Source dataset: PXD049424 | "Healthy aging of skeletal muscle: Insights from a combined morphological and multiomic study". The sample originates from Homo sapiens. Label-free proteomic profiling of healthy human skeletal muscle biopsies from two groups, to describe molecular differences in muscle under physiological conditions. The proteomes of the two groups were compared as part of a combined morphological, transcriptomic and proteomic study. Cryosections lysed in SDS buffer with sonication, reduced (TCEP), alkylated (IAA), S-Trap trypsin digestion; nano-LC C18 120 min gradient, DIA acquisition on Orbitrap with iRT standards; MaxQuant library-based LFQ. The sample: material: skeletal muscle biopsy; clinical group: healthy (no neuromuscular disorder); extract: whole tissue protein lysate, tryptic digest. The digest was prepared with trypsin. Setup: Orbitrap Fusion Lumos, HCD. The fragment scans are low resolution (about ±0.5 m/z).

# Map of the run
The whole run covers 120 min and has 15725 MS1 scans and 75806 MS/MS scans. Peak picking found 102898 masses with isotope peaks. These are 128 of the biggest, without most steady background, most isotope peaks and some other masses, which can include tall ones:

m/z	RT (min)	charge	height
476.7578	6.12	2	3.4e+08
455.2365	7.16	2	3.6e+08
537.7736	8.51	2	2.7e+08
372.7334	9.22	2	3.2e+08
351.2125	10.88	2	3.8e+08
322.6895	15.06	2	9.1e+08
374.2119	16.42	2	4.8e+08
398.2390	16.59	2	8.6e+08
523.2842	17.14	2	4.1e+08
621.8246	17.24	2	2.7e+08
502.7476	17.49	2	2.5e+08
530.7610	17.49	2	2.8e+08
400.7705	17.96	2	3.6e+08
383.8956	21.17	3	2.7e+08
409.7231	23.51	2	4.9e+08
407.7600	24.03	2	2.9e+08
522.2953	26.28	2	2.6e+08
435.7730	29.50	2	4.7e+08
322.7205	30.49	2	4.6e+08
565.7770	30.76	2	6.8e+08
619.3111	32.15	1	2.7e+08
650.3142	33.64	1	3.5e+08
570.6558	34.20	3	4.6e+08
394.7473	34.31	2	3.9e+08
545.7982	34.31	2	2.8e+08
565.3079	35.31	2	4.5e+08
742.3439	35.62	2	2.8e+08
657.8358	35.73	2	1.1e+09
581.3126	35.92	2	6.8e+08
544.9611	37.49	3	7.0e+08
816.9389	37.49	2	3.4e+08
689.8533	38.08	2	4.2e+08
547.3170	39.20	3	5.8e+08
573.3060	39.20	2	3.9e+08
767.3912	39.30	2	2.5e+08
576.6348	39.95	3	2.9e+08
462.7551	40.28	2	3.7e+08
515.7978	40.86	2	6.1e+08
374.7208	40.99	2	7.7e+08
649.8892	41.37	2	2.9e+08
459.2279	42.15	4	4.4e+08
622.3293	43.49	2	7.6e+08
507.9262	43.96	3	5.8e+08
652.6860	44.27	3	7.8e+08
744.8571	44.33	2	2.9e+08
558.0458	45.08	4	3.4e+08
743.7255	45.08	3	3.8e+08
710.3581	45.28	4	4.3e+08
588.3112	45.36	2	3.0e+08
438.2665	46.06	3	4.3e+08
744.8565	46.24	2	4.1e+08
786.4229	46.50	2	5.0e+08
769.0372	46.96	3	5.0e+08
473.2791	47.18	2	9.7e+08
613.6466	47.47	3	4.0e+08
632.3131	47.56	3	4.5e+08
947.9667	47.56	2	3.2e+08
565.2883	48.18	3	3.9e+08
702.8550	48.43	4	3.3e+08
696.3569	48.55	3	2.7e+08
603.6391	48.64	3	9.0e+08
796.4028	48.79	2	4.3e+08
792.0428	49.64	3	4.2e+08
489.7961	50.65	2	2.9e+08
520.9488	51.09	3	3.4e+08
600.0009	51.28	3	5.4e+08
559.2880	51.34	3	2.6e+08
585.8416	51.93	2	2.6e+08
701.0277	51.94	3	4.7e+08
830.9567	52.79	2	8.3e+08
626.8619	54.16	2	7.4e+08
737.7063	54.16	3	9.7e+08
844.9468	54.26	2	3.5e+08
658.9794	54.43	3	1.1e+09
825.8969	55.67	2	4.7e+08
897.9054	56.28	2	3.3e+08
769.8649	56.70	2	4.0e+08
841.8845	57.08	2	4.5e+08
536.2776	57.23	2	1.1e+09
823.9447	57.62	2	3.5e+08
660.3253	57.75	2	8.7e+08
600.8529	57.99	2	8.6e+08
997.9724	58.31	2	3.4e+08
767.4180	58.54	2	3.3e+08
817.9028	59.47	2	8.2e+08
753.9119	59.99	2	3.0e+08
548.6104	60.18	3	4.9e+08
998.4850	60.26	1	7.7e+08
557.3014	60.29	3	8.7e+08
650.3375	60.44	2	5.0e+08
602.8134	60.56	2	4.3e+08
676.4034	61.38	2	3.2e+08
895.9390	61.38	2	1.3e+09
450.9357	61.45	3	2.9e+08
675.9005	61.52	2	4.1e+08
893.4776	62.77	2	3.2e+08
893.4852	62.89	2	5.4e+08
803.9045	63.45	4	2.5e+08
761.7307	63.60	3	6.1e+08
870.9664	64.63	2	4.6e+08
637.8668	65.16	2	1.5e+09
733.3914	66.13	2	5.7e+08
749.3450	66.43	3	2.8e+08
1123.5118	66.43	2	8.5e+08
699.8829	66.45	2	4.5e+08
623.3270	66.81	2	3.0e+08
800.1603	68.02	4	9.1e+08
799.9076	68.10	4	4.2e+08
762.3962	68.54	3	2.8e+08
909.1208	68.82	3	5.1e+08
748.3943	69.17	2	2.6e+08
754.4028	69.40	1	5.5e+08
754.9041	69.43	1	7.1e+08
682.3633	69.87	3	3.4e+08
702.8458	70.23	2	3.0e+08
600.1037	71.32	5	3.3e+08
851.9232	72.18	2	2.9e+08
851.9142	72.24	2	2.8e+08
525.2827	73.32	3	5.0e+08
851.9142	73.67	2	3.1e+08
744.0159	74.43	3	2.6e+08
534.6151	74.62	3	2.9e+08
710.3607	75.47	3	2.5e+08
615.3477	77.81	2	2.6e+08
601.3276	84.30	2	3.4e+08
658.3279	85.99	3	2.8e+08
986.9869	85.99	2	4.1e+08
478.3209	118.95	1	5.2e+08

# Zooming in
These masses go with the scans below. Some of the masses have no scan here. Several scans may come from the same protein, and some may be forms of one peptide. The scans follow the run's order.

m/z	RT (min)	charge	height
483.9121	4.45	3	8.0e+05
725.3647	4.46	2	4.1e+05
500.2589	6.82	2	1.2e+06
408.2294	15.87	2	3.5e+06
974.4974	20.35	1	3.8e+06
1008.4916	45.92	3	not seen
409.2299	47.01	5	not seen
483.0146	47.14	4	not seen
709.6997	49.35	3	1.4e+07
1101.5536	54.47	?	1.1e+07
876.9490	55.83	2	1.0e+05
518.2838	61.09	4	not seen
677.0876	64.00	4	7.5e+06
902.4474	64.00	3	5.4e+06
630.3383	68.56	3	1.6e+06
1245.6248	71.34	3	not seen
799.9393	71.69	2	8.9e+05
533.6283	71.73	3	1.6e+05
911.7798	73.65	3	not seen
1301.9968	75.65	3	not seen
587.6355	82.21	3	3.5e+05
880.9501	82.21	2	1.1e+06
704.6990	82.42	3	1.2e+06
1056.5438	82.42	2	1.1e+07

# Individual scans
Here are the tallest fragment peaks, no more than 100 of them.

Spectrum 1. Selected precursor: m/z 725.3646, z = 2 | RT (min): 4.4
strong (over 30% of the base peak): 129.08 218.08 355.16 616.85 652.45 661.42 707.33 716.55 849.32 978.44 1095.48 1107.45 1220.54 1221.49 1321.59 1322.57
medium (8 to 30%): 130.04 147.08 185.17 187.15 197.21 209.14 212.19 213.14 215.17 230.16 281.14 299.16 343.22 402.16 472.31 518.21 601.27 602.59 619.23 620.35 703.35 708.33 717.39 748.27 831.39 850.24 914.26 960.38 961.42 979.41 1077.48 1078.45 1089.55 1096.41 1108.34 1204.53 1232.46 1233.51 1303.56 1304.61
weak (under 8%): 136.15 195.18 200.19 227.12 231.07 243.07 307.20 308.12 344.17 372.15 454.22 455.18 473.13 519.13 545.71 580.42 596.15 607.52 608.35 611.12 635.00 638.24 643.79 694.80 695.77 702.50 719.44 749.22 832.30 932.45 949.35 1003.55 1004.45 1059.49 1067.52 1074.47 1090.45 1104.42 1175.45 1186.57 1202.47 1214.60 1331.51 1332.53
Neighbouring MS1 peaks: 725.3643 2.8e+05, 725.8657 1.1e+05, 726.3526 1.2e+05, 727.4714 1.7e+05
Rank 1: KTLEETETYHAK, 0.99
Source protein: Myomesin-1 (MYOM1, P52179)
Peak assignments: 129.08 = y1-H2O; 716.55 = precursor-H2O 2+; 1220.54 = y10; 1321.59 = y11; 978.44 = y8; 1107.45 = y9; 1221.49 = y10 isotope; 616.85 = b10 2+; 1095.48 = b9; 355.16 = y3; 1322.57 = y11 isotope; 661.42 = y11 2+; 218.08 = y2; 849.32 = y7; 652.45 = b11 2+ or y11-H2O 2+; 979.41 = y8 isotope; 1108.34 = y9 isotope; 230.16 = b2; 619.23 = y5; 1096.41 = b9 isotope; 1232.46 = b10; 518.21 = y4; 850.24 = y7 isotope; 1303.56 = b11; 212.19 = b2-H2O; 1077.48 = b9-H2O; 601.27 = b5; 831.39 = b7; 1304.61 = b11 isotope; 748.27 = y6; 1233.51 = b10 isotope; 472.31 = b4; 961.42 = y8-NH3; 960.38 = y8-H2O; 1204.53 = a10; 343.22 = b3; 147.08 = y1; 620.35 = y5 isotope; 932.45 = b8; 200.19 = y2-H2O; 455.18 = b4-NH3; 454.22 = b4-H2O; 1067.52 = a9; 749.22 = y6 isotope; 1214.60 = b10-H2O; 136.15 = immonium Y; 1202.47 = y10-H2O; 519.13 = y4 isotope

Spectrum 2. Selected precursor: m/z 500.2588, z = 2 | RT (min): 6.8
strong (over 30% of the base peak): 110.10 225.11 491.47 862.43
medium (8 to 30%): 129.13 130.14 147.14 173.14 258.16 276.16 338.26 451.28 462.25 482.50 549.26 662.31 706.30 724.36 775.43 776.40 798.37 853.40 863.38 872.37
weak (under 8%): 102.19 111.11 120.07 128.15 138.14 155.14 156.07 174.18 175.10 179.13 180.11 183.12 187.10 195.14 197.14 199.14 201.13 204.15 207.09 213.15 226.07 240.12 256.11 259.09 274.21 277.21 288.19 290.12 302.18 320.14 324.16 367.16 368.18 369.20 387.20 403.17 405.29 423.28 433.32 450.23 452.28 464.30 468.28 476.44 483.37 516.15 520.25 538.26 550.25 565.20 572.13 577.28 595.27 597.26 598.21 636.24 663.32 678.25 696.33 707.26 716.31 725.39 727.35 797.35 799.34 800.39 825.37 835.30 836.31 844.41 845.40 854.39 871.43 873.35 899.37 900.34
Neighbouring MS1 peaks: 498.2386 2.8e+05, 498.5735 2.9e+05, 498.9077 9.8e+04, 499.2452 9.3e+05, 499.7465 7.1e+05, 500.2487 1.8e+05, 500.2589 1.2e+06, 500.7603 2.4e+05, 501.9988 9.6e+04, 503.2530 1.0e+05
Rank 1: HSLLSGEEK, 0.99
Source protein: Myomesin-1 (MYOM1, P52179)
Peak assignments: 491.47 = precursor-H2O 2+; 862.43 = y8; 225.11 = b2; 775.43 = y7; 863.38 = y8 isotope; 276.16 = y2; 147.14 = y1; 258.16 = y2-H2O; 129.13 = y1-H2O; 724.36 = b7; 549.26 = y5; 662.31 = y6; 776.40 = y7 isotope; 338.26 = b3; 451.28 = b4; 853.40 = b8; 706.30 = b7-H2O; 462.25 = y4; 725.39 = b7 isotope; 844.41 = y8-H2O; 197.14 = a2; 663.32 = y6 isotope; 854.39 = b8 isotope; 595.27 = b6; 550.25 = y5 isotope; 320.14 = b3-H2O; 387.20 = y3-H2O; 707.26 = b7-H2O isotope; 577.28 = b6-H2O; 538.26 = b5; 520.25 = b5-H2O; 207.09 = b2-H2O; 433.32 = b4-H2O; 405.29 = y3; 452.28 = b4 isotope

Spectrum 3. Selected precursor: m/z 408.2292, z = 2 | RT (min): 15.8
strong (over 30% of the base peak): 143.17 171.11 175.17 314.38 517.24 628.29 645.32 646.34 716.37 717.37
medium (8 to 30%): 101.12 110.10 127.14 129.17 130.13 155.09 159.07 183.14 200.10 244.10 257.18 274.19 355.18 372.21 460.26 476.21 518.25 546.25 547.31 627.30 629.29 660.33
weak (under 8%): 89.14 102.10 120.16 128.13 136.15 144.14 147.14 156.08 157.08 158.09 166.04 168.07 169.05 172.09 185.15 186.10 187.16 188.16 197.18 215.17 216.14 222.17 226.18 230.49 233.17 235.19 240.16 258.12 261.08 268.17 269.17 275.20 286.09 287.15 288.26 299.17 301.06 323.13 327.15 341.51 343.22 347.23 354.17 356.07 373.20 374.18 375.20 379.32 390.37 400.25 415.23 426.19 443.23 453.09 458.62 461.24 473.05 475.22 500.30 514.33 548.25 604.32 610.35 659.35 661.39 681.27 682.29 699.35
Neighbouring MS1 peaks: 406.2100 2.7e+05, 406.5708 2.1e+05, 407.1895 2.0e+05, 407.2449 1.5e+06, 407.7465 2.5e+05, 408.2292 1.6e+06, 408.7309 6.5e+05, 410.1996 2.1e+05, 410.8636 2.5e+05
Rank 1: VAQGWVR, 0.99
Source protein: Myozenin-3 (MYOZ3, Q8TDC0)
Peak assignments: 517.24 = y4; 645.32 = y5; 716.37 = y6; 143.17 = a2; 175.17 = y1; 646.34 = y5 isotope; 171.11 = b2; 628.29 = y5-NH3; 717.37 = y6 isotope; 518.25 = y4 isotope; 274.19 = y2; 460.26 = y3; 257.18 = y2-NH3; 159.07 = immonium W; 629.29 = y5-NH3 isotope; 627.30 = y5-H2O; 699.35 = y6-NH3; 443.23 = y3-NH3; 500.30 = y4-NH3; 158.09 = y1-NH3; 299.17 = b3; 461.24 = y3 isotope

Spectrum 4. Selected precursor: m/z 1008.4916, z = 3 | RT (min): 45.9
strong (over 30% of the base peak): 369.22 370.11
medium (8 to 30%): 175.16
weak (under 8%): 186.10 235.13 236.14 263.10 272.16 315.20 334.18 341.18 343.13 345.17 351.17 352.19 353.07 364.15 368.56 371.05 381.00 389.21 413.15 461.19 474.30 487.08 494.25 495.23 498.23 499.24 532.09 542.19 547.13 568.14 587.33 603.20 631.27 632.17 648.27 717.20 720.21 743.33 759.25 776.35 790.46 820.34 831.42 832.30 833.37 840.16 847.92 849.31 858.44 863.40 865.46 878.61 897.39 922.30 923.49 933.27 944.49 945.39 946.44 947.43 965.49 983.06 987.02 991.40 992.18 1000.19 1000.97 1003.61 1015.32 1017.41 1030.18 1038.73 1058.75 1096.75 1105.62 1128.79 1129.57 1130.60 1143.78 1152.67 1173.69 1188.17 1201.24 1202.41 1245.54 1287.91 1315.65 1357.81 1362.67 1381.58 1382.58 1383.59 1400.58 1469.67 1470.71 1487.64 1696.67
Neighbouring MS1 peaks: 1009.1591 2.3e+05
Rank 1: none found

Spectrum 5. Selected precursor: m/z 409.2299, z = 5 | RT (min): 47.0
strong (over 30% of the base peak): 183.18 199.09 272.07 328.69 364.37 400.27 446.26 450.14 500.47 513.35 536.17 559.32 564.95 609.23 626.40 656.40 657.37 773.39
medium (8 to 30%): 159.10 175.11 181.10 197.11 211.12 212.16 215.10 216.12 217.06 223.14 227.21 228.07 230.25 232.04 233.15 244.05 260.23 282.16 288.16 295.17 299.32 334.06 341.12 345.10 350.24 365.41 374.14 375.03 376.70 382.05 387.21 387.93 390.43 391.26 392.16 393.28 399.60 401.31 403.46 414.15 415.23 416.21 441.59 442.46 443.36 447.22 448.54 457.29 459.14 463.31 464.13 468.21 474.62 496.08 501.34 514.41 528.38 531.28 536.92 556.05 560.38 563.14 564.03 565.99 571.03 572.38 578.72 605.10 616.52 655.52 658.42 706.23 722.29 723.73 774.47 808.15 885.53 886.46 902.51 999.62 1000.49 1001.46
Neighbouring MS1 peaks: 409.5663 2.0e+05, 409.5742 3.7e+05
Rank 1: LNEDHLLHAPEFIIKPR, 0.99
Source protein: Myomesin-1 (MYOM1, P52179)
Peak assignments: 272.07 = y2; 500.47 = y8 2+; 513.35 = y4; 400.27 = y3; 536.17 = y9 2+; 609.23 = b5; 626.40 = y5; 773.39 = y6; 902.51 = y7; 999.62 = y8; 514.41 = y4 isotope; 175.11 = y1; 774.47 = y6 isotope; 885.53 = y7-NH3; 722.29 = b6; 571.03 = b10 2+; 401.31 = y3 isotope; 886.46 = y7-NH3 isotope; 1000.49 = y8 isotope; 211.12 = b2-NH3

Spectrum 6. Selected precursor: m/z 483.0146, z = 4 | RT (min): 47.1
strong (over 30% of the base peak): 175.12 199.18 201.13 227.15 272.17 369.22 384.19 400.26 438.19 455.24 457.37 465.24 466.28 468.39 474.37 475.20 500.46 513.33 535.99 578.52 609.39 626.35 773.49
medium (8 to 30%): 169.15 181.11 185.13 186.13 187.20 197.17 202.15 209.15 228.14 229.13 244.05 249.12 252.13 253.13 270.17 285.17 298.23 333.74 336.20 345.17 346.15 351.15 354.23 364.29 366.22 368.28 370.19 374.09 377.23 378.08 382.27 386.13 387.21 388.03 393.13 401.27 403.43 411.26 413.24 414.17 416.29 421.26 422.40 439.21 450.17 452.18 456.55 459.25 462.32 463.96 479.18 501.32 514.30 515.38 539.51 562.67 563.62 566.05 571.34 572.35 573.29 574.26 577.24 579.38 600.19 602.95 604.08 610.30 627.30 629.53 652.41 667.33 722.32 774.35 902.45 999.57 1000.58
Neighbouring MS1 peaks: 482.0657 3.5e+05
Relative to scan 5, the neutral mass is about 113.08 Da lighter. Shared peaks include that scan's y3, y4, y5, y6, y7, y8, y8 2+ and y9 2+.
Rank 1: NEDHLLHAPEFIIKPR, 0.99
Source protein: Myomesin-1 (MYOM1, P52179)
Peak assignments: 609.39 = b5 or y5-NH3; 500.46 = y8 2+; 513.33 = y4; 272.17 = y2; 400.26 = y3; 535.99 = y9 2+; 773.49 = y6; 175.12 = y1; 626.35 = y5; 999.57 = y8; 244.05 = b2; 774.35 = y6 isotope; 382.27 = y3-H2O; 722.32 = b6; 902.45 = y7

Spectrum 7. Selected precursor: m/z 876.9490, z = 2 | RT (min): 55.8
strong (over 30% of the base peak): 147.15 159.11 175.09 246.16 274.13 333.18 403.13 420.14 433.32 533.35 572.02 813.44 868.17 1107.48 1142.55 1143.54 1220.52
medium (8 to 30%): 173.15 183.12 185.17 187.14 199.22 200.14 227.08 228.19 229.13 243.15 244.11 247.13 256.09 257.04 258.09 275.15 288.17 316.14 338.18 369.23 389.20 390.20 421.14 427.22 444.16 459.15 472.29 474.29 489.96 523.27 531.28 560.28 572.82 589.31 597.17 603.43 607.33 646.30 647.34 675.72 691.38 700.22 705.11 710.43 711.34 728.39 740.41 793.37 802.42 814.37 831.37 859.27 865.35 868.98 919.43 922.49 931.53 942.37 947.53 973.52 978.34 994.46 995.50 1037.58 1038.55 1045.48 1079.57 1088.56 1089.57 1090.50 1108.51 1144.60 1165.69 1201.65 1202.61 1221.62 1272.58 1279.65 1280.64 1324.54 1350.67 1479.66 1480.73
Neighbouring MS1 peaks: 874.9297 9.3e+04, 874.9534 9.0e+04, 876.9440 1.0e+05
Rank 1: C[+57.0215]LEANKDYIIISWK, 0.90
Source protein: Myomesin-1 (MYOM1, P52179)
Peak assignments: 246.16 = a2; 420.14 = y3; 403.13 = b3; 274.13 = b2; 333.18 = y2; 813.44 = b7-H2O; 1107.48 = b9; 533.35 = y4; 147.15 = y1; 159.11 = immonium W; 1220.52 = b10; 868.17 = precursor-H2O 2+; 1108.51 = b9 isotope; 1037.58 = y8; 646.30 = y5; 994.46 = b8; 560.28 = a5; 1221.62 = b10 isotope; 1279.65 = y10; 256.09 = b2-H2O; 1202.61 = b10-H2O; 831.37 = b7; 922.49 = y7; 740.41 = y12 2+; 1280.64 = y10 isotope; 1165.69 = y9; 1350.67 = y11; 1479.66 = y12; 316.14 = y2-NH3; 1038.55 = y8 isotope; 421.14 = y3 isotope; 995.50 = b8 isotope; 474.29 = b4

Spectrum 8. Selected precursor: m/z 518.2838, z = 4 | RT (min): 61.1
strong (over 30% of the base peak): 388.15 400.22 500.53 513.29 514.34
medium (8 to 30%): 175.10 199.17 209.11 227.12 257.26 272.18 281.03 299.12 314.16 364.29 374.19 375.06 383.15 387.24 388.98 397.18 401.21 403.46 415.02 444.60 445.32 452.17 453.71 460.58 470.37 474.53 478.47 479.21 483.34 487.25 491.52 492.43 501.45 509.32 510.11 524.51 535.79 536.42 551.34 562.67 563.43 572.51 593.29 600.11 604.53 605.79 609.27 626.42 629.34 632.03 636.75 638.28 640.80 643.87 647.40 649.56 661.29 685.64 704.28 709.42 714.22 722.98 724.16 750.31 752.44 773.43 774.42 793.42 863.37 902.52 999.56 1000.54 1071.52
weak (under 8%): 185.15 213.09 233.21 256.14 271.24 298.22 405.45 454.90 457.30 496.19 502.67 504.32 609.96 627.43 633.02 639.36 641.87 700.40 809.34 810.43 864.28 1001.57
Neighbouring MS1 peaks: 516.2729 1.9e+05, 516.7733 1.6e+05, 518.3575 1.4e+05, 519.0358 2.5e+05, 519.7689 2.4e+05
Relative to scan 5, this peptide measures about 27.99 Da heavier. Shared peaks include that scan's y2, y3, y4, y5, y6, y7, y8 and y9 2+. Moved by the same mass: scan 5's b6 to 750.31.
Rank 1: [+27.9949]-LNEDHLLHAPEFIIKPR, 0.80
Source protein: Myomesin-1 (MYOM1, P52179), if the peptide is right
Peak assignments: 500.53 = y8 2+ or b8 2+; 513.29 = y4; 400.22 = y3; 649.56 = b11 2+; 626.42 = y5; 272.18 = y2; 999.56 = y8; 722.98 = b12 2+; 773.43 = y6; 863.37 = b7; 604.53 = y10 2+; 902.52 = y7; 535.79 = y9 2+; 175.10 = y1; 774.42 = y6 isotope; 1071.52 = b9; 750.31 = b6; 864.28 = b7 isotope; 627.43 = y5 isotope; 256.14 = b2

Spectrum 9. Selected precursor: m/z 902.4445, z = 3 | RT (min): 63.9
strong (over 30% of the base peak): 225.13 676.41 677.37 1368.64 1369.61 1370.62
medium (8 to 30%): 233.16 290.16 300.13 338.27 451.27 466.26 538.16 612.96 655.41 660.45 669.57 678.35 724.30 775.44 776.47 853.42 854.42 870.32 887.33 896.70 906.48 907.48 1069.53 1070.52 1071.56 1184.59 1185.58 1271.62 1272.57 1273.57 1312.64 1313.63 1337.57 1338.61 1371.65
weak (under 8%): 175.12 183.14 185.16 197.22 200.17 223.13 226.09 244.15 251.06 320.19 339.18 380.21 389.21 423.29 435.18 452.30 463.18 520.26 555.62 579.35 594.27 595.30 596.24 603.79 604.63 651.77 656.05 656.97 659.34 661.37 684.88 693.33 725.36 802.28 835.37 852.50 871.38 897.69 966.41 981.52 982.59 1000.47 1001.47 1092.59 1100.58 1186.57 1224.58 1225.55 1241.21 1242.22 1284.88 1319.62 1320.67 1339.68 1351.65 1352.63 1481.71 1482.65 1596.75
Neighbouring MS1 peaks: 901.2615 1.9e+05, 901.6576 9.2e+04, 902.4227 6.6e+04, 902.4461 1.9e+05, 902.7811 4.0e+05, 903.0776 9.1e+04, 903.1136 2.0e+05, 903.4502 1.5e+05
Compared with scan 2, the neutral mass is about 1705.81 Da heavier. Recurring here: scan 2's b2, b3, b4, b5, b7 and b8.
Rank 1: HSLLSGEEKENLPSDYMVPIFSGR, 0.99
Source protein: Myomesin-1 (MYOM1, P52179)
Peak assignments: 1368.64 = y12; 1369.61 = y12 isotope; 676.41 = y6; 225.13 = b2; 677.37 = y6 isotope; 1069.53 = y9; 775.44 = y7; 1070.52 = y9 isotope; 853.42 = b8; 906.48 = y8; 451.27 = b4; 1271.62 = y11; 338.27 = b3; 1337.57 = b12; 612.96 = b11 2+; 1184.59 = y10; 1338.61 = b12 isotope; 1272.57 = y11 isotope; 660.45 = b12-H2O 2+; 907.48 = y8 isotope; 290.16 = y5 2+; 538.16 = b5; 669.57 = b12 2+; 896.70 = precursor-H2O 3+; 724.30 = b7; 776.47 = y7 isotope; 854.42 = b8 isotope; 466.26 = y4; 520.26 = b5-H2O; 981.52 = b9; 175.12 = y1; 1284.88 = y23 2+; 1241.21 = y22 2+; 835.37 = b8-H2O; 1224.58 = b11; 684.88 = y12 2+; 423.29 = a4; 579.35 = y5; 1481.71 = y13; 659.34 = y6-NH3; 1092.59 = b10-H2O; 1351.65 = y12-NH3; 1482.65 = y13 isotope; 725.36 = b7 isotope; 1225.55 = b11 isotope; 452.30 = b4 isotope; 320.19 = b3-H2O; 1352.63 = y12-NH3 isotope; 1319.62 = b12-H2O; 982.59 = b9 isotope

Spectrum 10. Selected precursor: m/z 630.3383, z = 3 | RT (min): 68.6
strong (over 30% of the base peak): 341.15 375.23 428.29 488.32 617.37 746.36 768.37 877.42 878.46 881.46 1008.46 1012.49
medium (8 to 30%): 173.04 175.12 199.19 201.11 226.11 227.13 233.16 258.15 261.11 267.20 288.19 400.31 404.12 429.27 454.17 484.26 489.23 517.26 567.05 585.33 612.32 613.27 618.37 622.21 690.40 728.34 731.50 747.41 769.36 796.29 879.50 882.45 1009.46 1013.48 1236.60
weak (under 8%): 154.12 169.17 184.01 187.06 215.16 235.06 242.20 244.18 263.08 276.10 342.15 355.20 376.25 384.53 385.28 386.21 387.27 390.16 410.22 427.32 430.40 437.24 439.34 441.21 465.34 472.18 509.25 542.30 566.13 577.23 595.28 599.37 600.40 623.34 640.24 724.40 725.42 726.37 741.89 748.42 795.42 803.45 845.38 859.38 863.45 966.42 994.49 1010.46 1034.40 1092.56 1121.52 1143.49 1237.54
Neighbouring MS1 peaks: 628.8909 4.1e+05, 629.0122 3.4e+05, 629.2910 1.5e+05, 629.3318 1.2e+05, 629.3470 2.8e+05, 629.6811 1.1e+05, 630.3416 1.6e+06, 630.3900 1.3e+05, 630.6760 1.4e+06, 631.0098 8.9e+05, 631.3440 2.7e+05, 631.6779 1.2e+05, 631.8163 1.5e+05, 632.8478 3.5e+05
Rank 1: KLSVPQDLMMEELSLR, 0.90
Source protein: Myozenin-3 (MYOZ3, Q8TDC0)
Peak assignments: 877.42 = y7; 746.36 = y6; 768.37 = b7; 617.37 = y5; 1008.46 = y8; 428.29 = b4; 488.32 = y4; 878.46 = y7 isotope; 1012.49 = b9; 375.23 = y3; 1009.46 = y8 isotope; 747.41 = y6 isotope; 769.36 = b7 isotope; 175.12 = y1; 1013.48 = b9 isotope; 728.34 = y6-H2O; 618.37 = y5 isotope; 489.23 = y4 isotope; 288.19 = y2; 429.27 = b4 isotope; 1236.60 = y10; 400.31 = a4; 731.50 = y12 2+; 994.49 = b9-H2O; 376.25 = y3 isotope; 441.21 = b8 2+; 1143.49 = b10; 1237.54 = y10 isotope; 599.37 = y5-H2O; 410.22 = b4-H2O; 863.45 = b8-H2O; 1121.52 = y9; 242.20 = b2; 859.38 = y7-H2O

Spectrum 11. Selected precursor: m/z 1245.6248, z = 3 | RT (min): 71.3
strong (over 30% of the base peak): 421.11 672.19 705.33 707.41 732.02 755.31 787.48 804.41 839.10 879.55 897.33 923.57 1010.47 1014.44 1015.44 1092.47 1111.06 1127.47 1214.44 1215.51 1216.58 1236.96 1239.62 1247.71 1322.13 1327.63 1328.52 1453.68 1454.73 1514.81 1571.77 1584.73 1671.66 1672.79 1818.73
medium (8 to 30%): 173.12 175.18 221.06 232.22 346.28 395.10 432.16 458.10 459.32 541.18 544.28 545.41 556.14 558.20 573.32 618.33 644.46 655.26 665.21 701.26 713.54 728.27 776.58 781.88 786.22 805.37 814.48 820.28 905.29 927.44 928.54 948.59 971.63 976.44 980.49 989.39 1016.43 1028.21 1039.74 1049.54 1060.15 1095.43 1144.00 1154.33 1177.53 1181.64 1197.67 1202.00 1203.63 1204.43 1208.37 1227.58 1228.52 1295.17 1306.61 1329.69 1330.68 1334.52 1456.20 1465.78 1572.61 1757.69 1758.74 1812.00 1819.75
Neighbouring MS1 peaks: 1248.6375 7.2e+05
Rank 1: not identified

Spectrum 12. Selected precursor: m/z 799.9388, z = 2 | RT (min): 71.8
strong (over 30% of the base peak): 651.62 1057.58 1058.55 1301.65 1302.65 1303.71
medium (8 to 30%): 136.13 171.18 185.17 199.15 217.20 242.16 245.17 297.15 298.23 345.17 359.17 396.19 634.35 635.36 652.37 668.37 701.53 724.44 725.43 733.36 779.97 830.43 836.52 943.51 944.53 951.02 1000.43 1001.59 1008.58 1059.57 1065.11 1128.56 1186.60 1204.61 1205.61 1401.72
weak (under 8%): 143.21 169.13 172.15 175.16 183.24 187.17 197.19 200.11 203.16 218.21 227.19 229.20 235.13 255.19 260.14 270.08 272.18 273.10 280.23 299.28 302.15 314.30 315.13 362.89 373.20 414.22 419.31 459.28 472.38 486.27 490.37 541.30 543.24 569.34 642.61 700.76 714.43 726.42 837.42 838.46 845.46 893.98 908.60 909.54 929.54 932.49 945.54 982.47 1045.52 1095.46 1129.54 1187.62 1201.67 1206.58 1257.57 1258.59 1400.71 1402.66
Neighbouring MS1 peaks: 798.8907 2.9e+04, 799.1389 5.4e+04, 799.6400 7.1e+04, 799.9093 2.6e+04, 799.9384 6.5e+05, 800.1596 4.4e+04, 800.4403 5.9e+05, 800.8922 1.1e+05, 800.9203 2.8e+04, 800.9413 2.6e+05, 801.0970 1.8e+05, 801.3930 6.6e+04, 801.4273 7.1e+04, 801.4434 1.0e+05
Rank 1: TPVPFGGPLVGGTFPR, 0.99
Source protein: Myozenin-3 (MYOZ3, Q8TDC0)
Peak assignments: 1301.65 = y13; 651.62 = y13 2+; 1057.58 = y11; 1058.55 = y11 isotope; 634.35 = y6; 298.23 = b3; 199.15 = b2; 1204.61 = y12; 943.51 = y9; 171.18 = a2; 1000.43 = y10; 944.53 = y9 isotope; 1001.59 = y10 isotope; 635.36 = y6 isotope; 733.36 = y7; 1186.60 = y12-H2O; 175.16 = y1; 1400.71 = y14; 255.19 = y2-NH3; 280.23 = b3-H2O; 472.38 = y9 2+; 272.18 = y2; 419.31 = y3; 982.47 = y10-H2O; 270.08 = a3

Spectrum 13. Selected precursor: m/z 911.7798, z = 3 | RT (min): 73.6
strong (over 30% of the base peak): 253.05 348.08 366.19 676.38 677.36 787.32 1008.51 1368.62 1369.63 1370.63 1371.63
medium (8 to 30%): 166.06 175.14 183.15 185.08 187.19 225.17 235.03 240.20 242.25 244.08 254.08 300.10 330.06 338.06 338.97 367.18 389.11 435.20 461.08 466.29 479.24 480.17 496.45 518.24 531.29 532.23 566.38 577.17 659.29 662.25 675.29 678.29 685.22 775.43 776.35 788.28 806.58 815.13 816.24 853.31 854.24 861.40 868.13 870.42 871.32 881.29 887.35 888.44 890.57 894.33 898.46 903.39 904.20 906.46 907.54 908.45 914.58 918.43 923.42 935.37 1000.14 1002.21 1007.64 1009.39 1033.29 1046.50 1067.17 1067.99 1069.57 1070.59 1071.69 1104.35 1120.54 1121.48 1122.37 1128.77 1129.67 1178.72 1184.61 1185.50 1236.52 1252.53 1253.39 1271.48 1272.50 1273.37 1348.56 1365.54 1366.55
Against scan 9, this peptide measures about 28.01 Da heavier. The peaks in common include that scan's y1, y4, y6, y7, y8, y9 and y12. Moved by the same mass: that scan's b2 to 253.05, b3 to 366.19, b4 to 479.24, b8 to 881.29, b11 to 1252.53.
Rank 1: [+27.9949]-HSLLSGEEKENLPSDYMVPIFSGR, 0.80
Source protein: Myomesin-1 (MYOM1, P52179), if the peptide is right
Peak assignments: 676.38 = y6; 1368.62 = y12; 253.05 = b2; 366.19 = b3; 348.08 = b3-H2O; 906.46 = y8; 235.03 = b2-H2O; 775.43 = y7; 1069.57 = y9; 479.24 = b4; 1184.61 = y10 or y21 2+; 175.14 = y1; 881.29 = b8; 1252.53 = b11; 1120.54 = b10-H2O; 466.29 = y4; 914.58 = b16 2+; 659.29 = y6-NH3; 240.20 = b4 2+; 166.06 = b1; 888.44 = y8-H2O; 1253.39 = b11 isotope

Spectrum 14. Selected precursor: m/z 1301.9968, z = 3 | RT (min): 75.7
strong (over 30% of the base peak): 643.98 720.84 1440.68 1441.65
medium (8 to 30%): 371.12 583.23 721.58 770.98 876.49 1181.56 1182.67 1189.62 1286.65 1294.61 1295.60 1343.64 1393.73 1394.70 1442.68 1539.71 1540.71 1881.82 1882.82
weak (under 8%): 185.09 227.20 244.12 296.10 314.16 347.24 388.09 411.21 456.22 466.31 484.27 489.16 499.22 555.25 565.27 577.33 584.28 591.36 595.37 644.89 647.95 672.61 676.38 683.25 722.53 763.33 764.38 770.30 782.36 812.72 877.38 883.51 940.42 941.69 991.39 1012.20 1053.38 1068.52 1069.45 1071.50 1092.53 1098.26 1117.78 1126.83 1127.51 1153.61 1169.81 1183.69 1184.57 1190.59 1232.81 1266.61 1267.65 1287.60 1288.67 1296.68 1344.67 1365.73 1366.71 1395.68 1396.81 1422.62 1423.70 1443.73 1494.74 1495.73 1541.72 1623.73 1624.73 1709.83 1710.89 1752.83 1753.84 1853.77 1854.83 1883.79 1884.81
Rank 1: SRPSAPWTGQIIVTEEEPSEGIVPGPPTDLSVTEATR, 0.99
Source protein: Myomesin-1 (MYOM1, P52179)
Peak assignments: 1440.68 = y14; 1441.65 = y14 isotope; 643.98 = y12 2+; 720.84 = y14 2+; 1882.82 = b17 isotope; 1881.82 = b17; 1393.73 = b13; 876.49 = y8; 1394.70 = b13 isotope; 1189.62 = y11; 1294.61 = b12; 1539.71 = y15; 1540.71 = y15 isotope; 1295.60 = b12 isotope; 1343.64 = y13; 1286.65 = y12; 1181.56 = b11; 1344.67 = y13 isotope; 1287.60 = y12 isotope; 1190.59 = y11 isotope; 499.22 = b5; 877.38 = y8 isotope; 763.33 = y7; 577.33 = y5; 1068.52 = b10; 1494.74 = b14; 1365.73 = a13; 1753.84 = b16 isotope; 1709.83 = y17; 1012.20 = y20 2+; 1623.73 = b15; 782.36 = b7; 991.39 = y9; 1495.73 = b14 isotope; 883.51 = b8; 1624.73 = b15 isotope; 347.24 = y3; 1232.81 = b23 2+; 591.36 = b11 2+; 1752.83 = b16; 1153.61 = a11; 647.95 = b12 2+; 1423.70 = y14-NH3; 1710.89 = y17 isotope; 595.37 = y11 2+; 244.12 = b2; 676.38 = y6; 940.42 = b9; 1092.53 = y10; 411.21 = b4-NH3

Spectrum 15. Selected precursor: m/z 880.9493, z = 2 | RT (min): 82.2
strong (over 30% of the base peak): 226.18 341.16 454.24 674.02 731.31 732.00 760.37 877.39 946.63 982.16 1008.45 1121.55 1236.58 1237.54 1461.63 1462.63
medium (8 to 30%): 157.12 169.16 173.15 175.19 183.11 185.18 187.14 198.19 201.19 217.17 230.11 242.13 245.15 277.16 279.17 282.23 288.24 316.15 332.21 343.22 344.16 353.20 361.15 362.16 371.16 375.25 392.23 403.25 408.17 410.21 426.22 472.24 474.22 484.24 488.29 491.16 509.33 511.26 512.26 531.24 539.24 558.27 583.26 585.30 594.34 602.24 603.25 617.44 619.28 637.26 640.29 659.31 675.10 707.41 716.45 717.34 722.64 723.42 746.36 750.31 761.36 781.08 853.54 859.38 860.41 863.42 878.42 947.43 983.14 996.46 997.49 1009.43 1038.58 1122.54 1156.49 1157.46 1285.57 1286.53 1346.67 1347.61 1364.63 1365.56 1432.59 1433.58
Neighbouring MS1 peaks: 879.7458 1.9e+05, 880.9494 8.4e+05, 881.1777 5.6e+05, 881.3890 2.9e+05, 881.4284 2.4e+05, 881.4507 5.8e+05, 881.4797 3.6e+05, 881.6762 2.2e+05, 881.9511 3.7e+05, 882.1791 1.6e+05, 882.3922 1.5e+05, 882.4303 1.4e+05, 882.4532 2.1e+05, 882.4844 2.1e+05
Compared with scan 10, the neutral mass is about 128.11 Da lighter. Shared peaks include that scan's y4, y5, y6, y7, y8, y9, y10 and y12 2+. Moved by the same mass: that scan's b7 to 640.29 (b6 here).
Rank 1: LSVPQDLMMEELSLR, 0.99
Source protein: Myozenin-3 (MYOZ3, Q8TDC0)
Peak assignments: 1461.63 = y12; 731.31 = y12 2+; 1236.58 = y10; 1462.63 = y12 isotope; 1008.45 = y8; 877.39 = y7; 1237.54 = y10 isotope; 1121.55 = y9; 1009.43 = y8 isotope; 859.38 = y7-H2O; 1364.63 = y11; 746.36 = y6; 282.23 = b3-H2O; 1365.56 = y11 isotope; 201.19 = b2; 175.19 = y1; 878.42 = y7 isotope; 617.44 = y5; 375.25 = y3; 1122.54 = y9 isotope; 488.29 = y4; 640.29 = b6; 157.12 = y1-H2O; 781.08 = y13 2+; 173.15 = a2; 183.11 = b2-H2O; 288.24 = y2

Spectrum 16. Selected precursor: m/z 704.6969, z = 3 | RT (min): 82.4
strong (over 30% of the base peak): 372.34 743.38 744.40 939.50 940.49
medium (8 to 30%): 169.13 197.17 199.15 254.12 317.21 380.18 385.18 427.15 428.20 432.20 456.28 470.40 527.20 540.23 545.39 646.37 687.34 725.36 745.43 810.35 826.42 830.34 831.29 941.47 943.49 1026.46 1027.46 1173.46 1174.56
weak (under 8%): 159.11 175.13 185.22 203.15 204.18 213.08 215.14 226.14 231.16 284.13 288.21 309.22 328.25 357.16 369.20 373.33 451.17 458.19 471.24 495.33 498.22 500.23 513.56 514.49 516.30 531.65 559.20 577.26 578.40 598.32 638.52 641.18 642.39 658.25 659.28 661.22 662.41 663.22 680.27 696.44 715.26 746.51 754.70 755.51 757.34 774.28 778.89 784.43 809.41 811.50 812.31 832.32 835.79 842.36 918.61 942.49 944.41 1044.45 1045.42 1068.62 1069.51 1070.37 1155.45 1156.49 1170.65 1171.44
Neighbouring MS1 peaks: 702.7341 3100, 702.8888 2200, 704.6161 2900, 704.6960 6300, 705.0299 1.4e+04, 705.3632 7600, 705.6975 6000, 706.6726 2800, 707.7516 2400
Rank 1: GPVMAAMGDLTEPVPTLDLGK, 0.99
Source protein: Myozenin-3 (MYOZ3, Q8TDC0)
Peak assignments: 743.38 = y7; 939.50 = y9; 744.40 = y7 isotope; 372.34 = y7 2+; 940.49 = y9 isotope; 830.34 = b9; 646.37 = y6; 943.49 = b10; 470.40 = y9 2+; 1026.46 = b11-H2O; 527.20 = b6; 1173.46 = b12; 432.20 = y4; 831.29 = b9 isotope; 317.21 = y3; 545.39 = y5; 385.18 = b4; 1027.46 = b11-H2O isotope; 687.34 = a8; 456.28 = b5; 254.12 = b3; 1174.56 = b12 isotope; 658.25 = b7; 1068.62 = y10; 944.41 = b10 isotope; 1155.45 = b12-H2O; 812.31 = b9-H2O; 1044.45 = b11; 204.18 = y2; 226.14 = a3; 1156.49 = b12-H2O isotope; 1045.42 = b11 isotope; 715.26 = b8

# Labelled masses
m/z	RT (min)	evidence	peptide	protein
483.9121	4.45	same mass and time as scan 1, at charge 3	KTLEETETYHAK	MYOM1
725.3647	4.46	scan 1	KTLEETETYHAK	MYOM1
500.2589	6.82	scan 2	HSLLSGEEK	MYOM1
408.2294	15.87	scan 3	VAQGWVR	MYOZ3
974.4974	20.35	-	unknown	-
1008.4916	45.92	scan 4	unknown	-
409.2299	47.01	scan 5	LNEDHLLHAPEFIIKPR	MYOM1
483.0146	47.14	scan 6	NEDHLLHAPEFIIKPR	MYOM1
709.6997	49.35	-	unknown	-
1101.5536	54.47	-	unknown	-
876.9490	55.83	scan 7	C[+57.0215]LEANKDYIIISWK	MYOM1
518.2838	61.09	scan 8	[+27.9949]-LNEDHLLHAPEFIIKPR (uncertain)	MYOM1, if the peptide is right
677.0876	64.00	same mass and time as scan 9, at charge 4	HSLLSGEEKENLPSDYMVPIFSGR	MYOM1
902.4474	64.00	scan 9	HSLLSGEEKENLPSDYMVPIFSGR	MYOM1
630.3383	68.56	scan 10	KLSVPQDLMMEELSLR	MYOZ3
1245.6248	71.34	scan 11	unknown	-
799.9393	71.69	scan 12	TPVPFGGPLVGGTFPR	MYOZ3
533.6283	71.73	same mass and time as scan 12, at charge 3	TPVPFGGPLVGGTFPR	MYOZ3
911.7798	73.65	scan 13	[+27.9949]-HSLLSGEEKENLPSDYMVPIFSGR (uncertain)	MYOM1, if the peptide is right
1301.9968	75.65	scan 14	SRPSAPWTGQIIVTEEEPSEGIVPGPPTDLSVTEATR	MYOM1
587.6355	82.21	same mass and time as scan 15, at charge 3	LSVPQDLMMEELSLR	MYOZ3
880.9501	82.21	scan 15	LSVPQDLMMEELSLR	MYOZ3
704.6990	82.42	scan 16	GPVMAAMGDLTEPVPTLDLGK	MYOZ3
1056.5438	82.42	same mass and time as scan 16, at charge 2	GPVMAAMGDLTEPVPTLDLGK	MYOZ3

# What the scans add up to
- Scans 1, 2, 5, 6, 7, 9 and 14: 7 peptides of Myomesin-1 (MYOM1, P52179). These scans cover residues 121-144, 256-284, 518-531 and 615-651 of its 1685 residues. Scans 8 and 13 may belong here too.
- Scans 3, 10, 12, 15 and 16: 5 peptides of Myozenin-3 (MYOZ3, Q8TDC0). These scans cover residues 8-44, 197-212 and 237-243 of its 251 residues.